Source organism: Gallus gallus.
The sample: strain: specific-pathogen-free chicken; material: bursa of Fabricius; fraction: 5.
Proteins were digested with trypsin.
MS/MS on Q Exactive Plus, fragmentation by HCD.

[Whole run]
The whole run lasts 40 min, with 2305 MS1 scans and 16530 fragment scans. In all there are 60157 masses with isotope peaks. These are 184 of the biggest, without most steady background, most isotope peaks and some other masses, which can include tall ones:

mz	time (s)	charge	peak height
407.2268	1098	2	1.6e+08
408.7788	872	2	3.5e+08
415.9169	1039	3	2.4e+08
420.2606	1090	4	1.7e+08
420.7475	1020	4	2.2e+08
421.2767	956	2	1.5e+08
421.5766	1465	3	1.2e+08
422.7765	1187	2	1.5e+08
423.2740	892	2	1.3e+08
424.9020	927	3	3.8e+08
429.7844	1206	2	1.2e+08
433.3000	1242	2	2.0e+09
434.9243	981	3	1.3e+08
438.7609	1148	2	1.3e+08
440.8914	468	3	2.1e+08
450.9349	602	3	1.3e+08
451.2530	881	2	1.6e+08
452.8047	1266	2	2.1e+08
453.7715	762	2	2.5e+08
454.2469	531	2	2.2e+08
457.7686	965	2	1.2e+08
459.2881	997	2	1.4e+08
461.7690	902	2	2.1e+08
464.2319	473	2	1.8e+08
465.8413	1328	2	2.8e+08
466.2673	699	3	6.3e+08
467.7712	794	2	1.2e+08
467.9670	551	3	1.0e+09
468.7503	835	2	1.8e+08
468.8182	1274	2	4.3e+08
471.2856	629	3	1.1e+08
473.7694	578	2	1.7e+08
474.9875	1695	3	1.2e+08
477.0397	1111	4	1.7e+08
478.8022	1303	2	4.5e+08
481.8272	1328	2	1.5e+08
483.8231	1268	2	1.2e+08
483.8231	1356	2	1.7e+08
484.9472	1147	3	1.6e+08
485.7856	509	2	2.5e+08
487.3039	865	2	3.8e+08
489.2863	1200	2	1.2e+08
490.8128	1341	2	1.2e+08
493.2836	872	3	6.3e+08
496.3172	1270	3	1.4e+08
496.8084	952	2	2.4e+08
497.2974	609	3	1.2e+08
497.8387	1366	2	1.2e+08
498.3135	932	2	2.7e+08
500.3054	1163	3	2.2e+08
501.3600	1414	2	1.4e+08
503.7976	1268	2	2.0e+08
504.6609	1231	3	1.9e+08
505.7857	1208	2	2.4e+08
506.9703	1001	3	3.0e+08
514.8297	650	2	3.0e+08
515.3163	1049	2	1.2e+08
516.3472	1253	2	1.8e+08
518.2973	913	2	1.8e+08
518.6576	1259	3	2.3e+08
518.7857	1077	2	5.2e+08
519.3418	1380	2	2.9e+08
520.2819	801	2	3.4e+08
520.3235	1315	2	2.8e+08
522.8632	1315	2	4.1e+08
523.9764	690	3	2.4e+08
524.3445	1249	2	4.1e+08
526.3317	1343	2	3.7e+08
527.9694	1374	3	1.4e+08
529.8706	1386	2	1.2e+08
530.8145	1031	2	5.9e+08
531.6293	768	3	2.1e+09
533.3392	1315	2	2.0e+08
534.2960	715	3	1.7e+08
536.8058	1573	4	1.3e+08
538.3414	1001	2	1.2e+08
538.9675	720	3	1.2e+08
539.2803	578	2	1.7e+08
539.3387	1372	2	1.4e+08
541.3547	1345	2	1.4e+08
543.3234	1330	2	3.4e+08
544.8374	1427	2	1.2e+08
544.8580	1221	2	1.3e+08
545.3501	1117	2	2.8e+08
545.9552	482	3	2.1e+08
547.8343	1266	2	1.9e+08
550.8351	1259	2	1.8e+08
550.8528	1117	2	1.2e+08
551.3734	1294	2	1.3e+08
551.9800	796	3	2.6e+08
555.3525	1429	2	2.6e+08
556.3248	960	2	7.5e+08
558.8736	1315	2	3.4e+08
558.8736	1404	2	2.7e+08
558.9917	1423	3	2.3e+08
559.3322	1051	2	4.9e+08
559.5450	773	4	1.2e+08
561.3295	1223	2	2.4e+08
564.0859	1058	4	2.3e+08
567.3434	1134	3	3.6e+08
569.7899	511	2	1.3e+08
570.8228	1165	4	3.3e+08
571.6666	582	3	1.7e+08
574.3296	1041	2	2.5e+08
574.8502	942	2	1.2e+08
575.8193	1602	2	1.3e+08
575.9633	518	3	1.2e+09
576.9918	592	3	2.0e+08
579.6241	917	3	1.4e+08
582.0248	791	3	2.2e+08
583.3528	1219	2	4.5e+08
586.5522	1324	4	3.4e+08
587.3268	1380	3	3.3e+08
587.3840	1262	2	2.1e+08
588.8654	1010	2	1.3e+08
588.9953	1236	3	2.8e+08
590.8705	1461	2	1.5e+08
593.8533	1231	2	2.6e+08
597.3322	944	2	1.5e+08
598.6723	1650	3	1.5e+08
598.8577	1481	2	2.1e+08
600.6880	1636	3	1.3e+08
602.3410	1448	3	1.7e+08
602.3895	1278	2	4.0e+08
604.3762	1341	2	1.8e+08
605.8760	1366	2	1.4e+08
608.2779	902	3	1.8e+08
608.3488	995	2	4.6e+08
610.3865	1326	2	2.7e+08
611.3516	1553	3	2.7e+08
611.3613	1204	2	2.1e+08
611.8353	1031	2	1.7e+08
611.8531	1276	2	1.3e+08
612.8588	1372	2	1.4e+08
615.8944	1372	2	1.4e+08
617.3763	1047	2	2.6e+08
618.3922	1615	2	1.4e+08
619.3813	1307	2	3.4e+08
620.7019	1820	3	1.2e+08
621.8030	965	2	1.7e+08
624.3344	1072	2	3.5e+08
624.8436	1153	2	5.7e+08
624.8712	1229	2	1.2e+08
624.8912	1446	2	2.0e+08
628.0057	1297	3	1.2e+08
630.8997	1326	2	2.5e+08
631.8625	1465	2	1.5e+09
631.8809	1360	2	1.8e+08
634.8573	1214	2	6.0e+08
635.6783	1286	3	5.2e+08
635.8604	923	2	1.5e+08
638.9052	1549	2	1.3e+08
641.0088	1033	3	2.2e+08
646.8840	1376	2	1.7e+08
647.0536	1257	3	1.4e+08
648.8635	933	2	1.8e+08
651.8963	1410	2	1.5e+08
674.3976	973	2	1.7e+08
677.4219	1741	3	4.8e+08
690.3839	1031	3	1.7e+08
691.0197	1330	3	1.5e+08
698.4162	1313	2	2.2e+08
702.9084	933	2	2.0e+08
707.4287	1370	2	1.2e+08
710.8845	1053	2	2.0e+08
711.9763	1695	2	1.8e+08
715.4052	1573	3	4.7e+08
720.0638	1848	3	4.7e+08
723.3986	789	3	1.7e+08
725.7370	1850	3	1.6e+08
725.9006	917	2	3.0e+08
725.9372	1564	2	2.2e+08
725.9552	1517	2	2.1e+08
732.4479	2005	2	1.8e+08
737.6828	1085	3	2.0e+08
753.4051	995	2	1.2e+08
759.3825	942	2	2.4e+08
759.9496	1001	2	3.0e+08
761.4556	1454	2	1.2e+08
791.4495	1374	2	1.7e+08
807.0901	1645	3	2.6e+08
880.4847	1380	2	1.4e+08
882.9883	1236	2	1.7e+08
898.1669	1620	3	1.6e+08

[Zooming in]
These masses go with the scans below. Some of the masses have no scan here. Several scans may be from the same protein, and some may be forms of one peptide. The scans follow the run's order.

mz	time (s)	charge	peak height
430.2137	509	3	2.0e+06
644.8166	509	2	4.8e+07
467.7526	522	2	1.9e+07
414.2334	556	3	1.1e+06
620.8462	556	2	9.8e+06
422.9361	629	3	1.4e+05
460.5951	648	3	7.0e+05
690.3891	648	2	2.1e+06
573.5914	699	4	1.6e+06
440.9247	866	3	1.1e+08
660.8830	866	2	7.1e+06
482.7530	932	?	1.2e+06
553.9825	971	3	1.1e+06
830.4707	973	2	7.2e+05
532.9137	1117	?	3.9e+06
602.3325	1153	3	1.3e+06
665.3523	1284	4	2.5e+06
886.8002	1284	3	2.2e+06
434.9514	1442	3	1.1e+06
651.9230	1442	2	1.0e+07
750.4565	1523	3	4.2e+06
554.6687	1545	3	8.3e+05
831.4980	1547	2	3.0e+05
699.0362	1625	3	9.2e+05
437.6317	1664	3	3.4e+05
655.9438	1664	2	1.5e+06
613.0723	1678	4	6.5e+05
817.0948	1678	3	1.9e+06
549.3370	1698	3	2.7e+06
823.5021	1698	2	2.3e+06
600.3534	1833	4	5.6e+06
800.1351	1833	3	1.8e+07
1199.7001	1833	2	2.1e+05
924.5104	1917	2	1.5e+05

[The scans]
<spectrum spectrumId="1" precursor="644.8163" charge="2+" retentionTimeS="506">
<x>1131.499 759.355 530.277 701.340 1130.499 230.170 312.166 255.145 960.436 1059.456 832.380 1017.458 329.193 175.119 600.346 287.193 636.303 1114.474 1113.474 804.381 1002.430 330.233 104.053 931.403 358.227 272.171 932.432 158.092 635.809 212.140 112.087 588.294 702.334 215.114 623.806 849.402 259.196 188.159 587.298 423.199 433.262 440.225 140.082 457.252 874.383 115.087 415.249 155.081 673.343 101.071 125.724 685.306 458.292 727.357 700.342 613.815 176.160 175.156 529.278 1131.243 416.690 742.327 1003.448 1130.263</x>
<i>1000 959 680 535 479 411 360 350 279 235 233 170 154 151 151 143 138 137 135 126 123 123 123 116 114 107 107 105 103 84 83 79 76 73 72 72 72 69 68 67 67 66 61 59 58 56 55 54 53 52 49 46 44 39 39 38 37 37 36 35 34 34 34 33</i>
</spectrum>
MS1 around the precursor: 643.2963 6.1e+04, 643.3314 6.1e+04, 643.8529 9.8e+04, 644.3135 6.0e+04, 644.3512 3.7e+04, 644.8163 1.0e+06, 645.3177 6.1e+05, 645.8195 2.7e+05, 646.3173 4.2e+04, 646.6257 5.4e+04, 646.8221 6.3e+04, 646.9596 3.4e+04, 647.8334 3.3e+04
Marked peaks:
- 175.119: y1 +R
- 272.171: y2 +P
- 329.193: y3 +G
- 457.252: y4 +Q
- 588.294: y5 +M
- 702.334: y6 +N
- 759.355: y7 +G
- 874.383: y8 +N[Deamidated]
- 931.403: y9 +G
- 287.193: b1 +[TMT6plex]-G
- 358.227: b2 +A
- 415.249: b3 +G
- 530.277: b4 +N[Deamidated]
- 587.298: b5 +G
- 701.340: b6 +N
- 832.380: b7 +M
- 960.436: b8 +Q
- 1017.458: b9 +G
- 158.092: y1-NH3
- 255.145: y2-NH3
- 312.166: y3-NH3
- 440.225: y4-NH3
- 685.306: y6-NH3
- 742.327: y7-NH3
- 259.196: a1
- 330.233: a2
- 673.343: a6
- 804.381: a7
- 635.809: parent-H2O 2+
- 636.303: parent-NH3 2+
- 155.081: int(GP)
- 101.071: Imm-Q
- 104.053: Imm-M
- 112.087: Imm-R-NH3
- 230.170: cleaved tag
Possible peptides:
1. [TMT6plex]-GAGN[Deamidated]GNMQGPR	99%
Protein: Matrin-3 (MATR3, A0A8V0XTL6)

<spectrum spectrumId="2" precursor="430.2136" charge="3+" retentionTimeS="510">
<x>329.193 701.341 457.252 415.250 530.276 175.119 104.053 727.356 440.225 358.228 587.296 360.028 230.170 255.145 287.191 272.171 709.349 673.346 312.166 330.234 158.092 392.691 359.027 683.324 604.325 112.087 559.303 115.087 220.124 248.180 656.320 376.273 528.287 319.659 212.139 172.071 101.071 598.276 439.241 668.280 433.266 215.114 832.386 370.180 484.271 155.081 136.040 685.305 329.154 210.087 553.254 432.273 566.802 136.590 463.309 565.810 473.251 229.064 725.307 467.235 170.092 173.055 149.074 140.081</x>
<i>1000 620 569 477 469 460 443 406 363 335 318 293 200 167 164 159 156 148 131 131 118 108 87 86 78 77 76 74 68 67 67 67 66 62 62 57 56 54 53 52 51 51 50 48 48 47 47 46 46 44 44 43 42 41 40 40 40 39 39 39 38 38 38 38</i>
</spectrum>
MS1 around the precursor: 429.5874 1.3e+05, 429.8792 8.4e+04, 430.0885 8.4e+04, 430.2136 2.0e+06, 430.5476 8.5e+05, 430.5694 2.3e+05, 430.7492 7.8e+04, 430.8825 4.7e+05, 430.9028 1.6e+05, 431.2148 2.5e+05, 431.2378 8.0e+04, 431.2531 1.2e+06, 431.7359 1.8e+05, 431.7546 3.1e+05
The same neutral mass as scan 1, at another charge and at about the same time. Shared peaks include that scan's b4, b5, b6, b7, y1, y2, y3 and y4.
Marked peaks:
- 175.119: y1 +R
- 272.171: y2 +P
- 136.590: y2 2+
- 329.193: y3 +G
- 457.252: y4 +Q
- 287.191: b1 +[TMT6plex]-G
- 358.228: b2 +A
- 415.250: b3 +G
- 530.276: b4 +N[Deamidated]
- 587.296: b5 +G
- 701.341: b6 +N
- 832.386: b7 +M
- 158.092: y1-NH3
- 255.145: y2-NH3
- 312.166: y3-NH3
- 439.241: y4-H2O
- 440.225: y4-NH3
- 685.305: y6-NH3
- 683.324: b6-H2O
- 330.234: a2
- 559.303: a5
- 673.346: a6
- 155.081: int(GP)
- 172.071: int(GN)
- 173.055: int(GN[Deamidated])
- 101.071: Imm-Q
- 104.053: Imm-M
- 112.087: Imm-R-NH3
- 230.170: cleaved tag
Possible peptides:
1. [TMT6plex]-GAGN[Deamidated]GNMQGPR	99%
Protein: Matrin-3 (MATR3, A0A8V0XTL6)

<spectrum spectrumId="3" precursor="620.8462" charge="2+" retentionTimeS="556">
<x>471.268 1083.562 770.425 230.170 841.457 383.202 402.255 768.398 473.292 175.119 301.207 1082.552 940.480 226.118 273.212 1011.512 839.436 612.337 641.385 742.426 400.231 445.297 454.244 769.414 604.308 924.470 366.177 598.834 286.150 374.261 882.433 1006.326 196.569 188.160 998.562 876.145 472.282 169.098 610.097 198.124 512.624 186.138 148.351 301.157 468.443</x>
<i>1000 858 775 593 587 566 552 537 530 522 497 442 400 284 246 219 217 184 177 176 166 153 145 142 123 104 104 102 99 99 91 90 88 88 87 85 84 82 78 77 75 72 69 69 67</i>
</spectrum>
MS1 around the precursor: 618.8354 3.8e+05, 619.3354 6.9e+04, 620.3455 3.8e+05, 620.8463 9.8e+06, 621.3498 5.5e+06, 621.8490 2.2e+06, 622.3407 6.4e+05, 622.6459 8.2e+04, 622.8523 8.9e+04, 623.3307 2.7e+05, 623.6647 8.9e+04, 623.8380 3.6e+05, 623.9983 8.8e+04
Marked peaks:
- 175.119: y1 +R
- 400.231: y3 +PQ
- 471.268: y4 +A
- 768.398: y7 +PAE
- 839.436: y8 +A
- 940.480: y9 +T
- 301.207: b1 +[TMT6plex]-A
- 402.255: b2 +T
- 473.292: b3 +A
- 641.385: b5 +PA
- 770.425: b6 +E
- 841.457: b7 +A
- 286.150: y2-NH3
- 383.202: y3-NH3
- 454.244: y4-NH3
- 273.212: a1
- 374.261: a2
- 445.297: a3
- 742.426: a6
- 612.337: parent-NH3 2+
- 169.098: int(AP)
- 198.124: int(PQ-CO)
- 226.118: int(PQ)
- 230.170: cleaved tag
Possible peptides:
1. [TMT6plex]-ATAPAEAPQR	99%
Protein: TPX2, microtubule nucleation factor (TPX2, A0A8V0YGC2)

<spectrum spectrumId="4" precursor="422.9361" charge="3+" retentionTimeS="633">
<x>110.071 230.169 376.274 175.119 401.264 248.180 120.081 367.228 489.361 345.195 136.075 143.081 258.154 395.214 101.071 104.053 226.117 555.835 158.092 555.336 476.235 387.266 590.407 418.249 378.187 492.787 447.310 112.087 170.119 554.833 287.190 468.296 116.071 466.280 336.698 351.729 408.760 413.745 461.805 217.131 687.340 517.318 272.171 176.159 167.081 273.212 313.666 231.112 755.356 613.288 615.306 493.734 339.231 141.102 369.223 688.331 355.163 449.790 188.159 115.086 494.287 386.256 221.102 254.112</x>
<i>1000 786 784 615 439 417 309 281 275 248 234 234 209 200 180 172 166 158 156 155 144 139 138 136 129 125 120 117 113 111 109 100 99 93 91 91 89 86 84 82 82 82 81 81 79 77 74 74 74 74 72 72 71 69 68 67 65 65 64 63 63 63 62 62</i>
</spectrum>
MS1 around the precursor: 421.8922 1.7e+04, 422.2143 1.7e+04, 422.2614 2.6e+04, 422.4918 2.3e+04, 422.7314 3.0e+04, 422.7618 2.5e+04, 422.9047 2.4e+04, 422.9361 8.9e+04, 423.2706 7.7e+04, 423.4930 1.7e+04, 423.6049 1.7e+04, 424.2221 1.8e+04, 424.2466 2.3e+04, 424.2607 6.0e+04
Marked peaks:
- 175.119: y1 +R
- 272.171: y2 +P
- 369.223: y3 +P
- 466.280: y4 +P
- 461.805: y6 2+ +K[TMT6plex]V
- 345.195: b1 +[TMT6plex]-D
- 351.729: b2 2+ +K[TMT6plex]
- 401.264: b3 2+ +V
- 449.790: b4 2+ +P
- 158.092: y1-NH3
- 112.087: Imm-R-NH3
- 230.169: cleaved tag
Possible peptides:
1. [TMT6plex]-DK[TMT6plex]VPPPR	99%
Protein: Heterogeneous nuclear ribonucleoprotein L like (HNRNPLL, F1P0T4)

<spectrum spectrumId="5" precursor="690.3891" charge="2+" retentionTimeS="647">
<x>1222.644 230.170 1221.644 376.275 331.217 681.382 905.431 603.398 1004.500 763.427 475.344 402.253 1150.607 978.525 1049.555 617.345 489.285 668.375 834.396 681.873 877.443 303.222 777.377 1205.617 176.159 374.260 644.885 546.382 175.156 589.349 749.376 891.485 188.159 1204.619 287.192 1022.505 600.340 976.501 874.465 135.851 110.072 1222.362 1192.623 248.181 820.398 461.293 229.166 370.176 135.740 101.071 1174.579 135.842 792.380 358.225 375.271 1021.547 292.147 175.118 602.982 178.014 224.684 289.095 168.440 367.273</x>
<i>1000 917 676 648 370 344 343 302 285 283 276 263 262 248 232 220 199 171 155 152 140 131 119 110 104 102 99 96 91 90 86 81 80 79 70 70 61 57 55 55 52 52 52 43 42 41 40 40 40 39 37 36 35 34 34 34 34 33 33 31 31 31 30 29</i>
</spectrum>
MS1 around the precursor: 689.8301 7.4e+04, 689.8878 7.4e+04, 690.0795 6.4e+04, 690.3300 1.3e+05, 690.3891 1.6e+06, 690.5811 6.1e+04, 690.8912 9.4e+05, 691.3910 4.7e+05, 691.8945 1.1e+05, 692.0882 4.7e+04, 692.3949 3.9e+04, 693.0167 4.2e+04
Marked peaks:
- 376.275: y1 +K[TMT6plex]
- 475.344: y2 +V
- 546.382: y3 +A
- 603.398: y4 +G
- 763.427: y5 +C[Carbamidomethyl]
- 891.485: y6 +Q
- 978.525: y7 +S
- 1049.555: y8 +A
- 331.217: b1 +[TMT6plex]-T
- 402.253: b2 +A
- 489.285: b3 +S
- 617.345: b4 +Q
- 777.377: b5 +C[Carbamidomethyl]
- 834.396: b6 +G
- 905.431: b7 +A
- 1004.500: b8 +V
- 874.465: y6-NH3
- 303.222: a1
- 374.260: a2
- 461.293: a3
- 589.349: a4
- 749.376: a5
- 877.443: a7
- 976.501: a8
- 681.382: parent-H2O 2+
- 681.873: parent-NH3 2+
- 289.095: int(QC[Carbamidomethyl])
- 101.071: Imm-Q
- 230.170: cleaved tag
Possible peptides:
1. [TMT6plex]-TASQC[Carbamidomethyl]GAVK[TMT6plex]	99%
Protein: Prosaposin (PSAP, O13035)

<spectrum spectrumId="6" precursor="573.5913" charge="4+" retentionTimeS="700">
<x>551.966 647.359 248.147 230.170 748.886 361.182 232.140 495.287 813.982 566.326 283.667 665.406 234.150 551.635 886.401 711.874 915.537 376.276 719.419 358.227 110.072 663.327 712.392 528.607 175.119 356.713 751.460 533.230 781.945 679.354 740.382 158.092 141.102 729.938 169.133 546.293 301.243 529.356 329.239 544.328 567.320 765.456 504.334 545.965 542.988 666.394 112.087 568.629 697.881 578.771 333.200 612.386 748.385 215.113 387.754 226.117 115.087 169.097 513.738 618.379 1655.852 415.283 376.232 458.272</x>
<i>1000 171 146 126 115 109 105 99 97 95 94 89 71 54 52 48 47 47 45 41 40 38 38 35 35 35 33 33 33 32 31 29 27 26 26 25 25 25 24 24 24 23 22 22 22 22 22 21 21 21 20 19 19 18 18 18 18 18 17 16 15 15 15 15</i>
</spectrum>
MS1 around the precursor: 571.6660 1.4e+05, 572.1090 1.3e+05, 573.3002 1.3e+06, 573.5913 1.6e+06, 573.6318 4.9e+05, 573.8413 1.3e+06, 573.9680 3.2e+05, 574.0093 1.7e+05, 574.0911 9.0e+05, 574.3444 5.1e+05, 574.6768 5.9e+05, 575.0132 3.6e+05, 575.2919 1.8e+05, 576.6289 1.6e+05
Marked peaks:
- 376.276: y1 +K[TMT6plex]
- 504.334: y2 +Q
- 618.379: y3 +N
- 719.419: y4 +T
- 915.537: y6 +PV
- 458.272: y6 2+
- 729.938: y9 2+ +EGK[TMT6plex]
- 765.456: y10 2+ +A
- 813.982: y11 2+ +P
- 542.988: y11 3+
- 358.227: b1 +[TMT6plex]-Q
- 495.287: b2 +H
- 248.147: b2 2+
- 566.326: b3 +A
- 283.667: b3 2+
- 333.200: b4 2+ +V
- 544.328: int(EGK[TMT6plex])
- 110.072: Imm-H
- 230.170: cleaved tag
Possible peptides:
1. [TMT6plex]-QHAVPAEGK[TMT6plex]PVTNQK[TMT6plex]	99%
Protein: Bleomycin hydrolase (BLMH, P87362)

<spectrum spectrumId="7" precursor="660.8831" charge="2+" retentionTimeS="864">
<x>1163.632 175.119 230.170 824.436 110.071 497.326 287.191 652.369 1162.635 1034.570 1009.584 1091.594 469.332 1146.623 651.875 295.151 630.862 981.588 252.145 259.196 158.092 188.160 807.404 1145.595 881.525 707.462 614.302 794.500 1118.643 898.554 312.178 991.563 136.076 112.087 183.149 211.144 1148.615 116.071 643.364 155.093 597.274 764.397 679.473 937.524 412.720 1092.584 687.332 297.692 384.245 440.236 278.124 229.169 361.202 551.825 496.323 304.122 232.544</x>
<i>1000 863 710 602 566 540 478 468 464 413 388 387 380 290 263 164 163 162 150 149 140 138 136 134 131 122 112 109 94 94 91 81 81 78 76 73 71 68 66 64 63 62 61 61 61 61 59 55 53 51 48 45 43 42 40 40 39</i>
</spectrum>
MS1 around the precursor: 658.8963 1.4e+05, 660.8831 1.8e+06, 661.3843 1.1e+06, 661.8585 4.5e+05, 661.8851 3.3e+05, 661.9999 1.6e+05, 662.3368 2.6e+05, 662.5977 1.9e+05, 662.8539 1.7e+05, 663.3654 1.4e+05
Marked peaks:
- 175.119: y1 +R
- 312.178: y2 +H
- 440.236: y3 +Q
- 614.302: y5 +SS
- 824.436: y7 +PL
- 412.720: y7 2+
- 937.524: y8 +L
- 1034.570: y9 +P
- 287.191: b1 +[TMT6plex]-G
- 384.245: b2 +P
- 497.326: b3 +L
- 707.462: b5 +PL
- 794.500: b6 +S
- 881.525: b7 +S
- 1009.584: b8 +Q
- 158.092: y1-NH3
- 295.151: y2-NH3
- 597.274: y5-NH3
- 807.404: y7-NH3
- 991.563: b8-H2O
- 259.196: a1
- 469.332: a3
- 679.473: a5
- 981.588: a8
- 651.875: parent-H2O 2+
- 652.369: parent-NH3 2+
- 183.149: int(PL-CO)
- 211.144: int(PL)
- 110.071: Imm-H
- 112.087: Imm-R-NH3
- 230.170: cleaved tag
Possible peptides:
1. [TMT6plex]-GPLPLSSQHR	99%
Protein: Matrin-3 (MATR3, A0A8V0XTL6)

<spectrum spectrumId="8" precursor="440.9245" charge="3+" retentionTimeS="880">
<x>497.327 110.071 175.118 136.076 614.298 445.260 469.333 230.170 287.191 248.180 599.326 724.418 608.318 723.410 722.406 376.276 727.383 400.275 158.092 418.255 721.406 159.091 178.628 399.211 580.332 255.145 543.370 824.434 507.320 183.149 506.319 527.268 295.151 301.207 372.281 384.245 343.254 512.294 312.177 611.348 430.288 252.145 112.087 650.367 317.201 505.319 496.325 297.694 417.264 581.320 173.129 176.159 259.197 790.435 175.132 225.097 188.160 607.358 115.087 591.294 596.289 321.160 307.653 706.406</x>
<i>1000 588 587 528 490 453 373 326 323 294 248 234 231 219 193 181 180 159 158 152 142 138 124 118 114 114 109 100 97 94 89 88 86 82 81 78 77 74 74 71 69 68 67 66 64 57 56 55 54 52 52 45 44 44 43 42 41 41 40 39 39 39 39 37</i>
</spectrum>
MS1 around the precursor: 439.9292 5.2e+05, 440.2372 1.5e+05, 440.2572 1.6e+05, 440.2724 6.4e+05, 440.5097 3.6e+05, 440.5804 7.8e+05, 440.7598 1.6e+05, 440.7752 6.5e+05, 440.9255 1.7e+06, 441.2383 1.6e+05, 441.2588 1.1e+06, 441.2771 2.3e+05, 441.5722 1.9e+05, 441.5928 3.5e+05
The same neutral mass as scan 7, at another charge and at about the same time. Shared peaks include scan 7's b1, b2, b3, y1, y2, y5 and y7.
Marked peaks:
- 175.118: y1 +R
- 312.177: y2 +H
- 527.268: y4 +SQ
- 614.298: y5 +S
- 307.653: y5 2+
- 727.383: y6 +L
- 824.434: y7 +P
- 287.191: b1 +[TMT6plex]-G
- 384.245: b2 +P
- 497.327: b3 +L
- 158.092: y1-NH3
- 295.151: y2-NH3
- 596.289: y5-H2O
- 259.197: a1
- 469.333: a3
- 110.071: Imm-H
- 112.087: Imm-R-NH3
- 230.170: cleaved tag
Possible peptides:
1. [TMT6plex]-GPLPLSSQHR	99%
Protein: Matrin-3 (MATR3, A0A8V0XTL6)

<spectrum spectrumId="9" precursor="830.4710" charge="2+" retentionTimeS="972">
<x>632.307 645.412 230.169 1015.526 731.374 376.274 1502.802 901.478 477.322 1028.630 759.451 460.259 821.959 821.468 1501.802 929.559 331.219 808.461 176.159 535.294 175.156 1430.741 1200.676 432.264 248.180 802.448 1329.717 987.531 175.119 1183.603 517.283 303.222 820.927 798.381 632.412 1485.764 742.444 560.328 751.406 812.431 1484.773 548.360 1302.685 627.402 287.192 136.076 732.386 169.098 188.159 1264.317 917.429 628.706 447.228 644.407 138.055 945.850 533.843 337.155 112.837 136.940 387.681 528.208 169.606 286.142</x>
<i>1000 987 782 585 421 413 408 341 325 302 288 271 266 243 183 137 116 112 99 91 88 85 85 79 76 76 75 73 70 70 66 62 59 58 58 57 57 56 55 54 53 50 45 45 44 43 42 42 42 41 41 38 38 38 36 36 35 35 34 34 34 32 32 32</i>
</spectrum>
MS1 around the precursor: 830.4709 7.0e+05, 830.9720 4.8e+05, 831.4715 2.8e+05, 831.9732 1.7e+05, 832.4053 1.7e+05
Marked peaks:
- 376.274: y1 +K[TMT6plex]
- 477.322: y2 +T
- 548.360: y3 +A
- 645.412: y4 +P
- 759.451: y5 +N
- 929.559: y7 +VA
- 1028.630: y8 +V
- 1200.676: y10 +GN[Deamidated]
- 1329.717: y11 +E
- 331.219: b1 +[TMT6plex]-T
- 460.259: b2 +E
- 517.283: b3 +G
- 632.307: b4 +N[Deamidated]
- 731.374: b5 +V
- 901.478: b7 +VA
- 1015.526: b8 +N
- 1183.603: b10 +PA
- 627.402: y4-H2O
- 812.431: b6-H2O
- 303.222: a1
- 432.264: a2
- 987.531: a8
- 821.468: parent-H2O 2+
- 821.959: parent-NH3 2+
- 169.098: int(PA)
- 230.169: cleaved tag
Possible peptides:
1. [TMT6plex]-TEGN[Deamidated]VVANPATK[TMT6plex]	99%
Protein: Matrin-3 (MATR3, A0A8V0XTL6)

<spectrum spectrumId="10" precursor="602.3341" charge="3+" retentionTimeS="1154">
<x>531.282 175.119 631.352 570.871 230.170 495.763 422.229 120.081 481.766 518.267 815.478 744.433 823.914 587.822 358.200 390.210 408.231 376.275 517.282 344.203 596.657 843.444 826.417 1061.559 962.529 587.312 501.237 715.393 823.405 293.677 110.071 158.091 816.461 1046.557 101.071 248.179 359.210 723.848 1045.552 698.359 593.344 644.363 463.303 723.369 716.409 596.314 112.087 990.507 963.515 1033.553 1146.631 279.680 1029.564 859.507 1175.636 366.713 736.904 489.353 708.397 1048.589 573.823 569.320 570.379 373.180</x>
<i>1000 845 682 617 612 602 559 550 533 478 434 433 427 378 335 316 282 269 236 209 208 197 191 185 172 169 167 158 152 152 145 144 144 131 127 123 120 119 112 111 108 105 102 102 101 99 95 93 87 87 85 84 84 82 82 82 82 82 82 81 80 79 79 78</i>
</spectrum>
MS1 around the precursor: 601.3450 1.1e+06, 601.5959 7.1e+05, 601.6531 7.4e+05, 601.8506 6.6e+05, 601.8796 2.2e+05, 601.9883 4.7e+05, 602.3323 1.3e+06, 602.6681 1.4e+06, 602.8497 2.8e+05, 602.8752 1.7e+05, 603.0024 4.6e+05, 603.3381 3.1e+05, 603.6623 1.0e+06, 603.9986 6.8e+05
Marked peaks:
- 175.119: y1 +R
- 390.210: y4 +GSA
- 518.267: y5 +Q
- 631.352: y6 +L
- 744.433: y7 +L
- 815.478: y8 +A
- 962.529: y9 +F
- 481.766: y9 2+
- 293.677: b3 2+ +[TMT6plex]-RAE
- 715.393: b4 +E
- 358.200: b4 2+
- 843.444: b5 +Q
- 422.229: b5 2+
- 990.507: b6 +F
- 495.763: b6 2+
- 1061.559: b7 +A
- 531.282: b7 2+
- 587.822: b8 2+ +L
- 644.363: b9 2+ +L
- 708.397: b10 2+ +Q
- 736.904: b11 2+ +G
- 158.091: y1-NH3
- 373.180: y4-NH3
- 501.237: y5-NH3
- 569.320: b3-NH3
- 698.359: b4-NH3
- 826.417: b5-NH3
- 596.657: parent-NH3 3+
- 101.071: Imm-Q
- 112.087: Imm-R-NH3
- 120.081: Imm-F
- 230.170: cleaved tag
Possible peptides:
1. [TMT6plex]-RAEEQFALLQGSAR	99%
Protein: Huntingtin-interacting protein 1 (HIP1, A0A8V1AKR3)

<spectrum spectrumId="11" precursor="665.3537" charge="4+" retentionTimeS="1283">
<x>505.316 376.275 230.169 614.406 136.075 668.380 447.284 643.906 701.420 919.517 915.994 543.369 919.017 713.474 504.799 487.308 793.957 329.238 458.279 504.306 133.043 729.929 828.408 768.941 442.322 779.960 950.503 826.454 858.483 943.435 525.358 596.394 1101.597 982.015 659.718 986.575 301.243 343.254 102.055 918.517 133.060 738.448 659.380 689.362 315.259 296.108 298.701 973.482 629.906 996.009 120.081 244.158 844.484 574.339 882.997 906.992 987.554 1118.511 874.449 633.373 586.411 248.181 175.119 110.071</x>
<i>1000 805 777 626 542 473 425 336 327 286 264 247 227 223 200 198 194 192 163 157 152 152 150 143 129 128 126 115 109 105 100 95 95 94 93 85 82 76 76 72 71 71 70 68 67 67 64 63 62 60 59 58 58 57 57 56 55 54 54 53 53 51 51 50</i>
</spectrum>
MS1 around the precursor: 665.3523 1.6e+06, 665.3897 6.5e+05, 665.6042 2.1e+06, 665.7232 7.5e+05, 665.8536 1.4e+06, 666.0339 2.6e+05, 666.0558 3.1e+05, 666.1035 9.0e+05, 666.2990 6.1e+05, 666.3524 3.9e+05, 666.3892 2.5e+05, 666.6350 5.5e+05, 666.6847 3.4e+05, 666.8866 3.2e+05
Marked peaks:
- 376.275: y1 +K[TMT6plex]
- 505.316: y2 +E
- 668.380: y3 +Y
- 828.408: y4 +C[Carbamidomethyl]
- 943.435: y5 +D
- 329.238: b1 +[TMT6plex]-V
- 442.322: b2 +L
- 543.369: b3 +T
- 614.406: b4 +A
- 713.474: b5 +V
- 643.906: b8 2+ +SEK[TMT6plex]
- 701.420: b9 2+ +D
- 729.929: b10 2+ +G
- 793.957: b11 2+ +Q
- 858.483: b12 2+ +E
- 915.994: b13 2+ +D
- 996.009: b14 2+ +C[Carbamidomethyl]
- 487.308: y2-H2O
- 244.158: y2-H2O 2+
- 525.358: b3-H2O
- 596.394: b4-H2O
- 906.992: b13-H2O 2+
- 301.243: a1
- 586.411: a4
- 574.339: int(SEK[TMT6plex])
- 689.362: int(SEK[TMT6plex]D)
- 102.055: Imm-E
- 133.043: Imm-C(cam)
- 136.075: Imm-Y
- 230.169: cleaved tag
Possible peptides:
1. [TMT6plex]-VLTAVSEK[TMT6plex]DGQEDC[Carbamidomethyl]YEK[TMT6plex]	99%
Protein: Bleomycin hydrolase (BLMH, P87362)

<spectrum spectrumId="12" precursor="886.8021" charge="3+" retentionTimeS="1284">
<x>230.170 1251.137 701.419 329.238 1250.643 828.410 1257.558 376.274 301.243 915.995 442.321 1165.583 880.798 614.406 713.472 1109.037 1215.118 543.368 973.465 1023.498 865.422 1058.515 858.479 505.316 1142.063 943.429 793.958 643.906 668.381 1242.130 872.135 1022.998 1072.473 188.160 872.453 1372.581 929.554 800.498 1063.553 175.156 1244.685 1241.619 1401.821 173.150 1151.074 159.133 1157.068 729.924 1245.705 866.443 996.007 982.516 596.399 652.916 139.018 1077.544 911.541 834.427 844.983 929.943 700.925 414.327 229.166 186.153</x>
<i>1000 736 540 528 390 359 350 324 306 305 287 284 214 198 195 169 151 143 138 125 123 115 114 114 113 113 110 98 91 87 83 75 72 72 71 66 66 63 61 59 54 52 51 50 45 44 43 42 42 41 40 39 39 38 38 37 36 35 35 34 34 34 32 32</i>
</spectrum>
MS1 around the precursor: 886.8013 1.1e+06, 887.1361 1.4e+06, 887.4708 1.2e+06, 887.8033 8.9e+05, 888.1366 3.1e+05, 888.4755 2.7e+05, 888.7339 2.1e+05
The same neutral mass as scan 11, in a different charge state and at about the same time. The peaks in common include that scan's b12 2+, b13 2+, b14 2+, y1, y2, y3, y4 and y5.
Marked peaks:
- 376.274: y1 +K[TMT6plex]
- 505.316: y2 +E
- 668.381: y3 +Y
- 828.410: y4 +C[Carbamidomethyl]
- 943.429: y5 +D
- 1072.473: y6 +E
- 1257.558: y8 +GQ
- 1372.581: y9 +D
- 865.422: y10 2+ +K[TMT6plex]
- 929.943: y11 2+ +E
- 973.465: y12 2+ +S
- 1022.998: y13 2+ +V
- 1058.515: y14 2+ +A
- 1109.037: y15 2+ +T
- 1165.583: y16 2+ +L
- 329.238: b1 +[TMT6plex]-V
- 442.321: b2 +L
- 543.368: b3 +T
- 614.406: b4 +A
- 713.472: b5 +V
- 800.498: b6 +S
- 929.554: b7 +E
- 643.906: b8 2+ +K[TMT6plex]
- 1401.821: b9 +D
- 701.419: b9 2+
- 729.924: b10 2+ +G
- 793.958: b11 2+ +Q
- 858.479: b12 2+ +E
- 915.995: b13 2+ +D
- 996.007: b14 2+ +C[Carbamidomethyl]
- 1077.544: b15 2+ +Y
- 1142.063: b16 2+ +E
- 1157.068: y16-NH3 2+
- 596.399: b4-H2O
- 911.541: b7-H2O
- 301.243: a1
- 414.327: a2
- 880.798: parent-H2O 3+
- 230.170: cleaved tag
- 1023.498: y13 2+ iso1
Possible peptides:
1. [TMT6plex]-VLTAVSEK[TMT6plex]DGQEDC[Carbamidomethyl]YEK[TMT6plex]	99%
Protein: Bleomycin hydrolase (BLMH, P87362)

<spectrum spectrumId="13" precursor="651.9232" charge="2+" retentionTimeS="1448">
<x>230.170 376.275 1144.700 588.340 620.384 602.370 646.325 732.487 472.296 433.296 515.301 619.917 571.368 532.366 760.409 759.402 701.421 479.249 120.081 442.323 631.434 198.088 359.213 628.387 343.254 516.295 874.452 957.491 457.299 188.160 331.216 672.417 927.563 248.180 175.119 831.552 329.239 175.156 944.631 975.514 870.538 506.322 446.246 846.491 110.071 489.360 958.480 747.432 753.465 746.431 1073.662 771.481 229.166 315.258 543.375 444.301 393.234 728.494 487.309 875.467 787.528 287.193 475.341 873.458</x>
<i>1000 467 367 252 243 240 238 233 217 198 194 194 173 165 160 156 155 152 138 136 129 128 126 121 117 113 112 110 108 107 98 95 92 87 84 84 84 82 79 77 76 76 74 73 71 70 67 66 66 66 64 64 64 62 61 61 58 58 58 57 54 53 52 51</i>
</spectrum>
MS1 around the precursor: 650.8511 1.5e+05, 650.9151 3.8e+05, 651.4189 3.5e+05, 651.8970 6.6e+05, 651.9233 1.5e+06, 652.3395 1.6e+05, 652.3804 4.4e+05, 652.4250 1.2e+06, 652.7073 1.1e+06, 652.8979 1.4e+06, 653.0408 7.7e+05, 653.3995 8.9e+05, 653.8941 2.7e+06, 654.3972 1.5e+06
Marked peaks:
- 376.275: y1 +K[TMT6plex]
- 433.296: y2 +G
- 532.366: y3 +V
- 631.434: y4 +V
- 732.487: y5 +T
- 831.552: y6 +V
- 944.631: y7 +L
- 359.213: b1 +[TMT6plex]-E
- 472.296: b2 +L
- 571.368: b3 +V
- 672.417: b4 +T
- 771.481: b5 +V
- 870.538: b6 +V
- 927.563: b7 +G
- 753.465: b5-H2O
- 331.216: a1
- 444.301: a2
- 543.375: a3
- 230.170: cleaved tag
Possible peptides:
1. [TMT6plex]-ELVTVVGK[TMT6plex]	99%
Protein: Prosaposin (PSAP, O13035)

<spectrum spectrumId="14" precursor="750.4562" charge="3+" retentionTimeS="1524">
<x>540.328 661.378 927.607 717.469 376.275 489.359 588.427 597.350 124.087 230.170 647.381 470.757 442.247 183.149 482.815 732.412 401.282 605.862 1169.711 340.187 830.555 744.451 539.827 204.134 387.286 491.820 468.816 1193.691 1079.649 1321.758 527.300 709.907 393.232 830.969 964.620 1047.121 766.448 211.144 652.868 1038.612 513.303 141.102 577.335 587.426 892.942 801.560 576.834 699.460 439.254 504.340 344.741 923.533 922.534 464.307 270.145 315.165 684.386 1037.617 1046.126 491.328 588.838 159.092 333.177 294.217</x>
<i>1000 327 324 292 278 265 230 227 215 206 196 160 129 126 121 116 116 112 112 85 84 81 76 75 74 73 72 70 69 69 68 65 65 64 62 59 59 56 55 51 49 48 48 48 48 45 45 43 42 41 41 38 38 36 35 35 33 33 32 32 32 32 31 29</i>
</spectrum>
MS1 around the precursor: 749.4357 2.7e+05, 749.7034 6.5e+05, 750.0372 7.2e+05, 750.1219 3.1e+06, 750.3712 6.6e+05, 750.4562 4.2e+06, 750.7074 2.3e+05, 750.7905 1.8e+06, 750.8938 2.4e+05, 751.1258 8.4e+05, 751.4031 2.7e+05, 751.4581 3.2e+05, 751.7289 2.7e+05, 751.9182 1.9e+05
Marked peaks:
- 376.275: y1 +K[TMT6plex]
- 489.359: y2 +L
- 588.427: y3 +V
- 717.469: y4 +E
- 830.555: y5 +I
- 927.607: y6 +P
- 464.307: y6 2+
- 1169.711: y8 +NQ
- 587.426: b1 +[TMT6plex]-K[TMT6plex]
- 294.217: b1 2+
- 344.741: b2 2+ +T
- 801.560: b3 +L
- 401.282: b3 2+
- 964.620: b4 +Y
- 482.815: b4 2+
- 1079.649: b5 +N[Deamidated]
- 540.328: b5 2+
- 1193.691: b6 +N
- 597.350: b6 2+
- 1321.758: b7 +Q
- 661.378: b7 2+
- 709.907: b8 2+ +P
- 766.448: b9 2+ +I
- 830.969: b10 2+ +E
- 699.460: y4-H2O
- 588.838: b6-NH3 2+
- 652.868: b7-NH3 2+
- 744.451: parent-NH3 3+
- 183.149: int(PI-CO)
- 211.144: int(PI)
- 340.187: int(PIE)
- 439.254: int(PIEV)
- 230.170: cleaved tag
Possible peptides:
1. [TMT6plex]-K[TMT6plex]TLYN[Deamidated]NQPIEVLK[TMT6plex] via the M+1 peak	90%
Protein: Bleomycin hydrolase (BLMH, P87362)

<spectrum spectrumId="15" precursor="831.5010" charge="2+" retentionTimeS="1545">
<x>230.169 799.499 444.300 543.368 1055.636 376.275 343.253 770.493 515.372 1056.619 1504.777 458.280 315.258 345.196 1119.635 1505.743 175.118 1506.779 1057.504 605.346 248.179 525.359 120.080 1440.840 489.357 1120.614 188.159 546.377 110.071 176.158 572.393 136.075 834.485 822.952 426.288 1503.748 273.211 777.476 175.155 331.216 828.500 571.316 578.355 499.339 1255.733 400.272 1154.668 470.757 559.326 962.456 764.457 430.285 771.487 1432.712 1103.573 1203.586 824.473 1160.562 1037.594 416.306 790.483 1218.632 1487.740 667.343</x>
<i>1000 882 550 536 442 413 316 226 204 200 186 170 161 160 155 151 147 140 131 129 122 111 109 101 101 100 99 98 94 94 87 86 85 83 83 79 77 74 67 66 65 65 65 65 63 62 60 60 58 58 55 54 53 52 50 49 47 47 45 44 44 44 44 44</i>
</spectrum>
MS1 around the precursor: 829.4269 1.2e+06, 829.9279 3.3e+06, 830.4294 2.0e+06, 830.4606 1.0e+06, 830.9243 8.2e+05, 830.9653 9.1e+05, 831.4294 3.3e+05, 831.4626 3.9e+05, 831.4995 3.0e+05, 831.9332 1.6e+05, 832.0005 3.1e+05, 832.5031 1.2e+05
Marked peaks:
- 376.275: y1 +K[TMT6plex]
- 489.357: y2 +L
- 834.485: y5 +PTM[Oxidation]
- 343.253: b1 +[TMT6plex]-L
- 444.300: b2 +T
- 543.368: b3 +V
- 828.500: b6 +PST
- 572.393: y3-CH4SO
- 770.493: y5-CH4SO
- 1255.733: y10-CH4SO
- 426.288: b2-H2O
- 525.359: b3-H2O
- 315.258: a1
- 416.306: a2
- 515.372: a3
- 799.499: parent-CH4SO 2+
- 230.169: cleaved tag
Possible peptides:
1. [TMT6plex]-LTVPSTPTM[Oxidation]LK[TMT6plex]	99%
Protein: TPX2, microtubule nucleation factor (TPX2, A0A8V0YGC2)

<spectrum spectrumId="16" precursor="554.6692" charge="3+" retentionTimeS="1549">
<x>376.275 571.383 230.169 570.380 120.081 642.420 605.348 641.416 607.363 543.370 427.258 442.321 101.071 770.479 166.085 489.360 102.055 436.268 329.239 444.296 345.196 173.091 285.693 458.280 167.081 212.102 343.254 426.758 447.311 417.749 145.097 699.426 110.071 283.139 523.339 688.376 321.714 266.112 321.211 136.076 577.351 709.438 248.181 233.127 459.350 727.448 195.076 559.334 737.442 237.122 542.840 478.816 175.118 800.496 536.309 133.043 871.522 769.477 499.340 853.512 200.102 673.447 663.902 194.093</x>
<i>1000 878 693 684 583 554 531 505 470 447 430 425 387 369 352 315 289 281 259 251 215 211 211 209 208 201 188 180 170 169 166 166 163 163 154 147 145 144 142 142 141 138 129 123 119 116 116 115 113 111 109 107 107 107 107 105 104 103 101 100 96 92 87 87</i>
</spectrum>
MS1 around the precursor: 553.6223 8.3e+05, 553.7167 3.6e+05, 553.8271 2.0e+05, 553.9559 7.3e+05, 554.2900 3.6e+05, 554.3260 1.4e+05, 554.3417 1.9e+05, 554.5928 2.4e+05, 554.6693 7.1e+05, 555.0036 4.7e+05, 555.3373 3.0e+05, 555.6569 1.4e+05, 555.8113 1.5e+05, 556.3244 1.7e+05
The same neutral mass as scan 15, in a different charge state and at about the same time. The peaks in common include that scan's b1, b2, b3, y1 and y2.
Marked peaks:
- 376.275: y1 +K[TMT6plex]
- 489.360: y2 +L
- 737.442: y4 +TM[Oxidation]
- 417.749: y5 2+ +P
- 343.254: b1 +[TMT6plex]-L
- 444.296: b2 +T
- 543.370: b3 +V
- 727.448: b5 +PS
- 673.447: y4-CH4SO
- 709.438: b5-H2O
- 230.169: cleaved tag
Possible peptides:
1. [TMT6plex]-LTVPSTPTM[Oxidation]LK[TMT6plex]	99%
Protein: TPX2, microtubule nucleation factor (TPX2, A0A8V0YGC2)

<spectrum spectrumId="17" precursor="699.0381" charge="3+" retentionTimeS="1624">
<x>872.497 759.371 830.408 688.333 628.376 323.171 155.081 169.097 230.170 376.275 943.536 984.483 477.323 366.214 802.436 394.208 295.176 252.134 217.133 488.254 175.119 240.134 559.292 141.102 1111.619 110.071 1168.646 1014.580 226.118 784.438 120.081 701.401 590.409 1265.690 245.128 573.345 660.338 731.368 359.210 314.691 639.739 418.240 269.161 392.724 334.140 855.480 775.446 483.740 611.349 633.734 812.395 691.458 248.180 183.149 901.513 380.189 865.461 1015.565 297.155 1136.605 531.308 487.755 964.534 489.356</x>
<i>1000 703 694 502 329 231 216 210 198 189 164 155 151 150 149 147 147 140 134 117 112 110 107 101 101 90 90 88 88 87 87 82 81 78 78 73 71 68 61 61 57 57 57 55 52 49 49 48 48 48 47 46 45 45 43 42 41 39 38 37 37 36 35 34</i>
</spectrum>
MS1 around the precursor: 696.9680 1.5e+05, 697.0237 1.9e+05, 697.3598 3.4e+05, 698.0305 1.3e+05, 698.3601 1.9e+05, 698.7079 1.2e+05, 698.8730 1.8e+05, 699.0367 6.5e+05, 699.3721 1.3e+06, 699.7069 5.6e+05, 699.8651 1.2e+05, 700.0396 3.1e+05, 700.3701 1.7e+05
Marked peaks:
- 175.119: y1 +R
- 418.240: y4 +GSV
- 628.376: y6 +PL
- 314.691: y6 2+
- 775.446: y7 +F
- 872.497: y8 +P
- 943.536: y9 +A
- 1014.580: y10 +A
- 1111.619: y11 +P
- 1168.646: y12 +G
- 1265.690: y13 +P
- 359.210: b1 +[TMT6plex]-E
- 488.254: b2 +E
- 559.292: b3 +A
- 688.333: b4 +E
- 759.371: b5 +A
- 830.408: b6 +A
- 984.483: b8 +PG
- 611.349: y6-NH3
- 812.395: b6-H2O
- 660.338: a4
- 141.102: int(AP-CO)
- 155.081: int(PG)
- 169.097: int(AP)
- 217.133: int(PF-CO)
- 226.118: int(APG)
- 240.134: int(AAP)
- 245.128: int(PF)
- 252.134: int(PGP)
- 297.155: int(AAPG)
- 323.171: int(APGP)
- 394.208: int(PGPAA)
- 120.081: Imm-F
- 230.170: cleaved tag
Possible peptides:
1. [TMT6plex]-EEAEAAPGPAAPFPLGSVR	99%
Protein: m7GpppX diphosphatase (DCPS, A0A8V0ZXK0)
Another precursor seems to contribute: [TMT6plex]-LTEQTVIGC[Carbamidomethyl]SGFHGDC[Carbamidomethyl]LTLTK[TMT6plex] (4+), giving y1 376.275, y2 477.323, b3 573.345, y3 590.409, y4 691.458, b4 701.401, b6 901.513

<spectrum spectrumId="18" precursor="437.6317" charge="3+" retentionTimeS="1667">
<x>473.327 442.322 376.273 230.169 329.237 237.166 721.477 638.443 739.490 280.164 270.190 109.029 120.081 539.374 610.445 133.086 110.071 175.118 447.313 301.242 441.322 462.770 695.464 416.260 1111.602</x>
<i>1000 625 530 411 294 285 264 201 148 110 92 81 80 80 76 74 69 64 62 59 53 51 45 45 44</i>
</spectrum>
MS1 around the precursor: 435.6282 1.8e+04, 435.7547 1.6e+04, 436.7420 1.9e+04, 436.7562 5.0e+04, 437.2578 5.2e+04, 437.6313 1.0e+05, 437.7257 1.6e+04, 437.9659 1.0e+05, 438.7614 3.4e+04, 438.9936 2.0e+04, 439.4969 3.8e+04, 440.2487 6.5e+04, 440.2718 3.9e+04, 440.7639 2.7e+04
Marked peaks:
- 376.273: y1 +K[TMT6plex]
- 473.327: y2 +P
- 237.166: y2 2+
- 329.237: b1 +[TMT6plex]-V
- 442.322: b2 +L
- 539.374: b3 +P
- 638.443: b4 +V
- 739.490: b5 +T
- 721.477: b5-H2O
- 301.242: a1
- 610.445: a4
- 230.169: cleaved tag
Possible peptides:
1. [TMT6plex]-VLPVTVPK[TMT6plex]	99%
Protein: TPX2, microtubule nucleation factor (TPX2, A0A8V0YGC2)

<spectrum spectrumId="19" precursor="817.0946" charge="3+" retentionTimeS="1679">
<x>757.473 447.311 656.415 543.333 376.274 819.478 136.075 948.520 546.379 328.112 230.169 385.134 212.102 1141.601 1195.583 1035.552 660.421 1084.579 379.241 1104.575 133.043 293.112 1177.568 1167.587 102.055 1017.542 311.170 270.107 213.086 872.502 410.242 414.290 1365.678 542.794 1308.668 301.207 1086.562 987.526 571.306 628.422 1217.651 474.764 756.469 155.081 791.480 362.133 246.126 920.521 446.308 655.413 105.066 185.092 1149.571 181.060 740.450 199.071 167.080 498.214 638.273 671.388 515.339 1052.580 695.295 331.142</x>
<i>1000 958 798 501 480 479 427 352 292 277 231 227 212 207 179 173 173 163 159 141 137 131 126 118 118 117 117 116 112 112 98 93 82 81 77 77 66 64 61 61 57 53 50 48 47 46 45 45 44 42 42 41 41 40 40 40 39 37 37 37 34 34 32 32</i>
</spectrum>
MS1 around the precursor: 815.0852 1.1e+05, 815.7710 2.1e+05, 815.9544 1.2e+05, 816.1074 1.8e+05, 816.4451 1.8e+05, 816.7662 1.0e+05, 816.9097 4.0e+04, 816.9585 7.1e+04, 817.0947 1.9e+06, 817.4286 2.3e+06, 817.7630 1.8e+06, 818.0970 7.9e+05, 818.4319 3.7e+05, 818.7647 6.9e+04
Marked peaks:
- 376.274: y1 +K[TMT6plex]
- 447.311: y2 +A
- 546.379: y3 +V
- 660.421: y4 +N
- 757.473: y5 +P
- 379.241: y5 2+
- 872.502: y6 +D
- 987.526: y7 +D
- 1084.579: y8 +P
- 542.794: y8 2+
- 1141.601: y9 +G
- 571.306: y9 2+
- 301.207: b1 +[TMT6plex]-A
- 414.290: b2 +L
- 543.333: b3 +E
- 656.415: b4 +I
- 819.478: b5 +Y
- 948.520: b6 +E
- 1035.552: b7 +S
- 1195.583: b8 +C[Carbamidomethyl]
- 1308.668: b9 +L
- 1365.678: b10 +G
- 740.450: y5-NH3
- 1017.542: b7-H2O
- 1177.568: b8-H2O
- 515.339: a3
- 628.422: a4
- 791.480: a5
- 920.521: a6
- 1167.587: a8
- 155.081: int(GP)
- 185.092: int(PD-CO)
- 212.102: int(PN)
- 213.086: int(PD)
- 270.107: int(GPD)
- 293.112: int(YE)
- 311.170: int(PNV)
- 328.112: int(PDD)
- 331.142: int(C[Carbamidomethyl]LG)
- 385.134: int(GPDD)
- 638.273: int(PDDPNV)
- 102.055: Imm-E
- 133.043: Imm-C(cam)
- 136.075: Imm-Y
- 230.169: cleaved tag
Possible peptides:
1. [TMT6plex]-ALEIYESC[Carbamidomethyl]LGPDDPNVAK[TMT6plex]	99%
Protein: Kinesin light chain (KLC2, A0A8V0Z790)

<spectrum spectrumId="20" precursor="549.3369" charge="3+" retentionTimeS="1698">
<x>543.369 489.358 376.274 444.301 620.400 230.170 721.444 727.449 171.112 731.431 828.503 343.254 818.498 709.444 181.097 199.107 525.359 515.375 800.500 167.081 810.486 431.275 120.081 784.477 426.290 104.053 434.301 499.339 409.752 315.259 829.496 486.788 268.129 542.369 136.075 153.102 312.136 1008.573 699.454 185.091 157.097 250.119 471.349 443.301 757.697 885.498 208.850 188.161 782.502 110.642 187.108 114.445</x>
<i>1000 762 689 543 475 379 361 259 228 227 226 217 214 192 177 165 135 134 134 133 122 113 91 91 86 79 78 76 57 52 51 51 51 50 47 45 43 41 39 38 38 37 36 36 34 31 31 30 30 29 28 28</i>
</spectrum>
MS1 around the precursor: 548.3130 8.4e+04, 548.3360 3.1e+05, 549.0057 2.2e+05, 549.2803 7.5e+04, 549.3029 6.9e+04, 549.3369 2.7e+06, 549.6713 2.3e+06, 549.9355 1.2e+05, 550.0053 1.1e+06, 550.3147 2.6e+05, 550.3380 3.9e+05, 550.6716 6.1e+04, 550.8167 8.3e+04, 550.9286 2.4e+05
Against scan 16, this peptide measures about 16.00 Da lighter. Recurring here: scan 16's b1, b2, b3, b5, y1 and y2. Shifted by that mass, divided by the ion's charge: that scan's y4 to 721.444, y5 2+ to 409.752.
Marked peaks:
- 376.274: y1 +K[TMT6plex]
- 489.358: y2 +L
- 620.400: y3 +M
- 721.444: y4 +T
- 818.498: y5 +P
- 409.752: y5 2+
- 343.254: b1 +[TMT6plex]-L
- 444.301: b2 +T
- 543.369: b3 +V
- 727.449: b5 +PS
- 828.503: b6 +T
- 471.349: y2-H2O
- 426.290: b2-H2O
- 525.359: b3-H2O
- 709.444: b5-H2O
- 810.486: b6-H2O
- 315.259: a1
- 515.375: a3
- 699.454: a5
- 800.500: a6
- 157.097: int(PS-CO)
- 167.081: int(PS-H2O)
- 171.112: int(TP-CO)
- 181.097: int(TP-H2O)
- 185.091: int(PS)
- 199.107: int(TP)
- 104.053: Imm-M
- 230.170: cleaved tag
Possible peptides:
1. [TMT6plex]-LTVPSTPTMLK[TMT6plex]	99%
Protein: TPX2, microtubule nucleation factor (TPX2, A0A8V0YGC2)

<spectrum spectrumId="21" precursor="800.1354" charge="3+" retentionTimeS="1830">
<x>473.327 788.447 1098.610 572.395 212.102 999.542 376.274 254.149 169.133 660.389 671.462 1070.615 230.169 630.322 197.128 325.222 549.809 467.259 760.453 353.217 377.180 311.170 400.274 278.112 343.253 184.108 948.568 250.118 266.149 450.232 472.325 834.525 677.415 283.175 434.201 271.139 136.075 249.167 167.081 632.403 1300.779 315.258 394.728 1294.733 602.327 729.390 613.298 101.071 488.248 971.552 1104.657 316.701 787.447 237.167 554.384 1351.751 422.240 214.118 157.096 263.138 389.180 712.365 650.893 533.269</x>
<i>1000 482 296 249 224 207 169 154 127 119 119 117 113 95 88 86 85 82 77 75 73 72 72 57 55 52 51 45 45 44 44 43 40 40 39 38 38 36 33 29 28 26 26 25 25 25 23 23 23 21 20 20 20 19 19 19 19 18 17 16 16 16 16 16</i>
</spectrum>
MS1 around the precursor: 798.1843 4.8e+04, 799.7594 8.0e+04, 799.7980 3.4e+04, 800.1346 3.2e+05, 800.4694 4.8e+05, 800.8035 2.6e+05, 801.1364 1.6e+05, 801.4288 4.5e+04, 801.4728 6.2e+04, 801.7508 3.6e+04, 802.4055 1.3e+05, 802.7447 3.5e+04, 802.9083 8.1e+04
Marked peaks:
- 376.274: y1 +K[TMT6plex]
- 473.327: y2 +P
- 237.167: y2 2+
- 572.395: y3 +V
- 671.462: y4 +V
- 834.525: y5 +Y
- 948.568: y6 +N
- 1104.657: y8 +GV
- 1300.779: y10 +PV
- 650.893: y10 2+
- 343.253: b1 +[TMT6plex]-I
- 400.274: b2 +G
- 660.389: b4 +PY
- 788.447: b5 +Q
- 999.542: b7 +PN
- 1098.610: b8 +V
- 1294.733: b10 +PV
- 1351.751: b11 +G
- 554.384: y3-H2O
- 315.258: a1
- 760.453: a5
- 971.552: a7
- 1070.615: a8
- 157.096: int(VG)
- 169.133: int(VP-CO)
- 184.108: int(PN-CO)
- 197.128: int(VP)
- 212.102: int(PN)
- 214.118: int(NV)
- 250.118: int(NY-CO)
- 254.149: int(PVG)
- 263.138: int(YV)
- 271.139: int(GVN)
- 278.112: int(NY)
- 311.170: int(PNV)
- 353.217: int(VPVG)
- 377.180: int(VNY)
- 389.180: int(PYQ)
- 434.201: int(GVNY)
- 467.259: int(PVGVN)
- 630.322: int(PVGVNY)
- 101.071: Imm-Q
- 136.075: Imm-Y
- 230.169: cleaved tag
Possible peptides:
1. [TMT6plex]-IGPYQPNVPVGVNYVVPK[TMT6plex]	99%
Protein: Matrin-3 (MATR3, A0A8V0XTL6)

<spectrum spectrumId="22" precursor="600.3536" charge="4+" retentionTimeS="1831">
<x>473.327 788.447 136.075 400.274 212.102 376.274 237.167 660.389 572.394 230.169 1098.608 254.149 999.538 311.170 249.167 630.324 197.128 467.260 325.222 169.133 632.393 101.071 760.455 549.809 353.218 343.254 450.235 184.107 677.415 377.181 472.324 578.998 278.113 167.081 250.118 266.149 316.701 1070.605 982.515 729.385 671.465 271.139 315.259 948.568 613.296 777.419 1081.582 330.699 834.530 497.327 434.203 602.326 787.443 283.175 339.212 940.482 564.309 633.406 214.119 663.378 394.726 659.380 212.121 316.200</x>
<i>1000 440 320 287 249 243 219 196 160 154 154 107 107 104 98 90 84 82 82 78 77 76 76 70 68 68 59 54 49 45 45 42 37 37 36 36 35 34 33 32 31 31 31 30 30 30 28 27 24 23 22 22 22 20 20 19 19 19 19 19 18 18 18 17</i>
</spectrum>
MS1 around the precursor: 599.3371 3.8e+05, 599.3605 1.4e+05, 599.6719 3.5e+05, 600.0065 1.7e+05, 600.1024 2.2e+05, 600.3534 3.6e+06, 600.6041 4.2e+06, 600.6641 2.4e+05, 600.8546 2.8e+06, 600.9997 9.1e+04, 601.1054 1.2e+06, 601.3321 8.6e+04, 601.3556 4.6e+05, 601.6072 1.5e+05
Same neutral mass as scan 21, in a different charge state and at about the same time. Shared peaks include scan 21's b8, y1, y2, y2 2+, y3, y4, y5 and y6.
Marked peaks:
- 376.274: y1 +K[TMT6plex]
- 473.327: y2 +P
- 237.167: y2 2+
- 572.394: y3 +V
- 671.465: y4 +V
- 834.530: y5 +Y
- 948.568: y6 +N
- 343.254: b1 +[TMT6plex]-I
- 400.274: b2 +G
- 497.327: b3 +P
- 660.389: b4 +Y
- 788.447: b5 +Q
- 999.538: b7 +PN
- 1098.608: b8 +V
- 982.515: b7-NH3
- 1081.582: b8-NH3
- 315.259: a1
- 632.393: a4
- 760.455: a5
- 169.133: int(VP-CO)
- 184.107: int(PN-CO)
- 197.128: int(VP)
- 212.102: int(PN)
- 214.119: int(NV)
- 250.118: int(NY-CO)
- 254.149: int(PVG)
- 271.139: int(GVN)
- 278.113: int(NY)
- 311.170: int(PNV)
- 353.218: int(VPVG)
- 377.181: int(VNY)
- 434.203: int(GVNY)
- 467.260: int(PVGVN)
- 564.309: int(PNVPVG)
- 630.324: int(PVGVNY)
- 101.071: Imm-Q
- 136.075: Imm-Y
- 230.169: cleaved tag
Possible peptides:
1. [TMT6plex]-IGPYQPNVPVGVNYVVPK[TMT6plex]	99%
Protein: Matrin-3 (MATR3, A0A8V0XTL6)

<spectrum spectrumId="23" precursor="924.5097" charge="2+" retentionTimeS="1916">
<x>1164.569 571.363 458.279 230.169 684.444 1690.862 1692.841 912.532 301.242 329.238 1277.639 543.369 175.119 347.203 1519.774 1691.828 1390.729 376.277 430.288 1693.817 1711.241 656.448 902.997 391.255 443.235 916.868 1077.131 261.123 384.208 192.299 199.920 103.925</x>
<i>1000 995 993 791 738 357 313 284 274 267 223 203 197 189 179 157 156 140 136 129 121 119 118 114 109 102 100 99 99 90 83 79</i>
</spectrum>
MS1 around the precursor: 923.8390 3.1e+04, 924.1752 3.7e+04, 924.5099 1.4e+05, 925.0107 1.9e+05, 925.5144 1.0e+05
Marked peaks:
- 175.119: y1 +R
- 347.203: y3 +AT
- 1164.569: y10
- 1277.639: y11 +I
- 1390.729: y12 +I
- 1519.774: y13 +E
- 329.238: b1 +[TMT6plex]-V
- 458.279: b2 +E
- 571.363: b3 +I
- 684.444: b4 +I
- 912.532: b6 +PM
- 301.242: a1
- 430.288: a2
- 543.369: a3
- 656.448: a4
- 261.123: int(PY)
- 230.169: cleaved tag
Possible peptides:
1. [TMT6plex]-VEIIPMPYVTEATR	99%
Protein: Hexosyltransferase (CHPF2, A0A1L1RW56)

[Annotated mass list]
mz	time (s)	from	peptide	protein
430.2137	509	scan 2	[TMT6plex]-GAGN[Deamidated]GNMQGPR	MATR3
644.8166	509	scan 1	[TMT6plex]-GAGN[Deamidated]GNMQGPR	MATR3
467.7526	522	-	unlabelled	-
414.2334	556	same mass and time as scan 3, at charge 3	[TMT6plex]-ATAPAEAPQR	TPX2
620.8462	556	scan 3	[TMT6plex]-ATAPAEAPQR	TPX2
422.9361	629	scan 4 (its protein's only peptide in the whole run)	[TMT6plex]-DK[TMT6plex]VPPPR	HNRNPLL (rests on one peptide)
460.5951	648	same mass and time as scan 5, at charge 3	[TMT6plex]-TASQC[Carbamidomethyl]GAVK[TMT6plex]	PSAP
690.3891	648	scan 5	[TMT6plex]-TASQC[Carbamidomethyl]GAVK[TMT6plex]	PSAP
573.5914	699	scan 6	[TMT6plex]-QHAVPAEGK[TMT6plex]PVTNQK[TMT6plex]	BLMH
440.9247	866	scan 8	[TMT6plex]-GPLPLSSQHR	MATR3
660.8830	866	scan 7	[TMT6plex]-GPLPLSSQHR	MATR3
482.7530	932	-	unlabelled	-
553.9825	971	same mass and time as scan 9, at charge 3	[TMT6plex]-TEGN[Deamidated]VVANPATK[TMT6plex]	MATR3
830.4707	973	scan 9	[TMT6plex]-TEGN[Deamidated]VVANPATK[TMT6plex]	MATR3
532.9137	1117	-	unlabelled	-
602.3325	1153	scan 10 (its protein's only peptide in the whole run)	[TMT6plex]-RAEEQFALLQGSAR	HIP1 (rests on one peptide)
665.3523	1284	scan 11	[TMT6plex]-VLTAVSEK[TMT6plex]DGQEDC[Carbamidomethyl]YEK[TMT6plex]	BLMH
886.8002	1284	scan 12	[TMT6plex]-VLTAVSEK[TMT6plex]DGQEDC[Carbamidomethyl]YEK[TMT6plex]	BLMH
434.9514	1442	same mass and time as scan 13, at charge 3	[TMT6plex]-ELVTVVGK[TMT6plex]	PSAP
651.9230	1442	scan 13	[TMT6plex]-ELVTVVGK[TMT6plex]	PSAP
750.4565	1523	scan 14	[TMT6plex]-K[TMT6plex]TLYN[Deamidated]NQPIEVLK[TMT6plex] via the M+1 peak	BLMH
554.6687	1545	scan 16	[TMT6plex]-LTVPSTPTM[Oxidation]LK[TMT6plex]	TPX2
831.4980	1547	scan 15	[TMT6plex]-LTVPSTPTM[Oxidation]LK[TMT6plex]	TPX2
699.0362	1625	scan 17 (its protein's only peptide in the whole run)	[TMT6plex]-EEAEAAPGPAAPFPLGSVR	DCPS (rests on one peptide)
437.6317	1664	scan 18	[TMT6plex]-VLPVTVPK[TMT6plex]	TPX2
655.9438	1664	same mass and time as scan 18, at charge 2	[TMT6plex]-VLPVTVPK[TMT6plex]	TPX2
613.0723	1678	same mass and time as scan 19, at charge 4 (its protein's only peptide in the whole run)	[TMT6plex]-ALEIYESC[Carbamidomethyl]LGPDDPNVAK[TMT6plex]	KLC2 (rests on one peptide)
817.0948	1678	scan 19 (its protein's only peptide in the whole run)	[TMT6plex]-ALEIYESC[Carbamidomethyl]LGPDDPNVAK[TMT6plex]	KLC2 (rests on one peptide)
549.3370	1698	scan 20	[TMT6plex]-LTVPSTPTMLK[TMT6plex]	TPX2
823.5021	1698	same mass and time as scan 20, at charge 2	[TMT6plex]-LTVPSTPTMLK[TMT6plex]	TPX2
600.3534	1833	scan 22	[TMT6plex]-IGPYQPNVPVGVNYVVPK[TMT6plex]	MATR3
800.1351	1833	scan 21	[TMT6plex]-IGPYQPNVPVGVNYVVPK[TMT6plex]	MATR3
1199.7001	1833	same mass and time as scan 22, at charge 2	[TMT6plex]-IGPYQPNVPVGVNYVVPK[TMT6plex]	MATR3
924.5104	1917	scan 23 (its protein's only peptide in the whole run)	[TMT6plex]-VEIIPMPYVTEATR	CHPF2 (rests on one peptide)

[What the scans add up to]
- Scans 1, 2, 7, 8, 9, 21 and 22: 4 peptides of Matrin-3 (MATR3, A0A8V0XTL6). These scans cover residues 92-101, 367-377, 698-709 and 836-853 of its 902 residues.
- Scans 3, 15, 16, 18 and 20: 3 peptides of TPX2, microtubule nucleation factor (TPX2, A0A8V0YGC2). These scans cover residues 102-111, 186-196 and 476-483 of its 746 residues.
- Scans 5 and 13: 2 peptides of Prosaposin (PSAP, O13035). These scans cover residues 39-47 and 69-76 of its 518 residues.
- Scans 6, 11, 12 and 14: 3 peptides of Bleomycin hydrolase (BLMH, P87362). These scans cover residues 54-68, 297-309 and 375-391 of its 455 residues.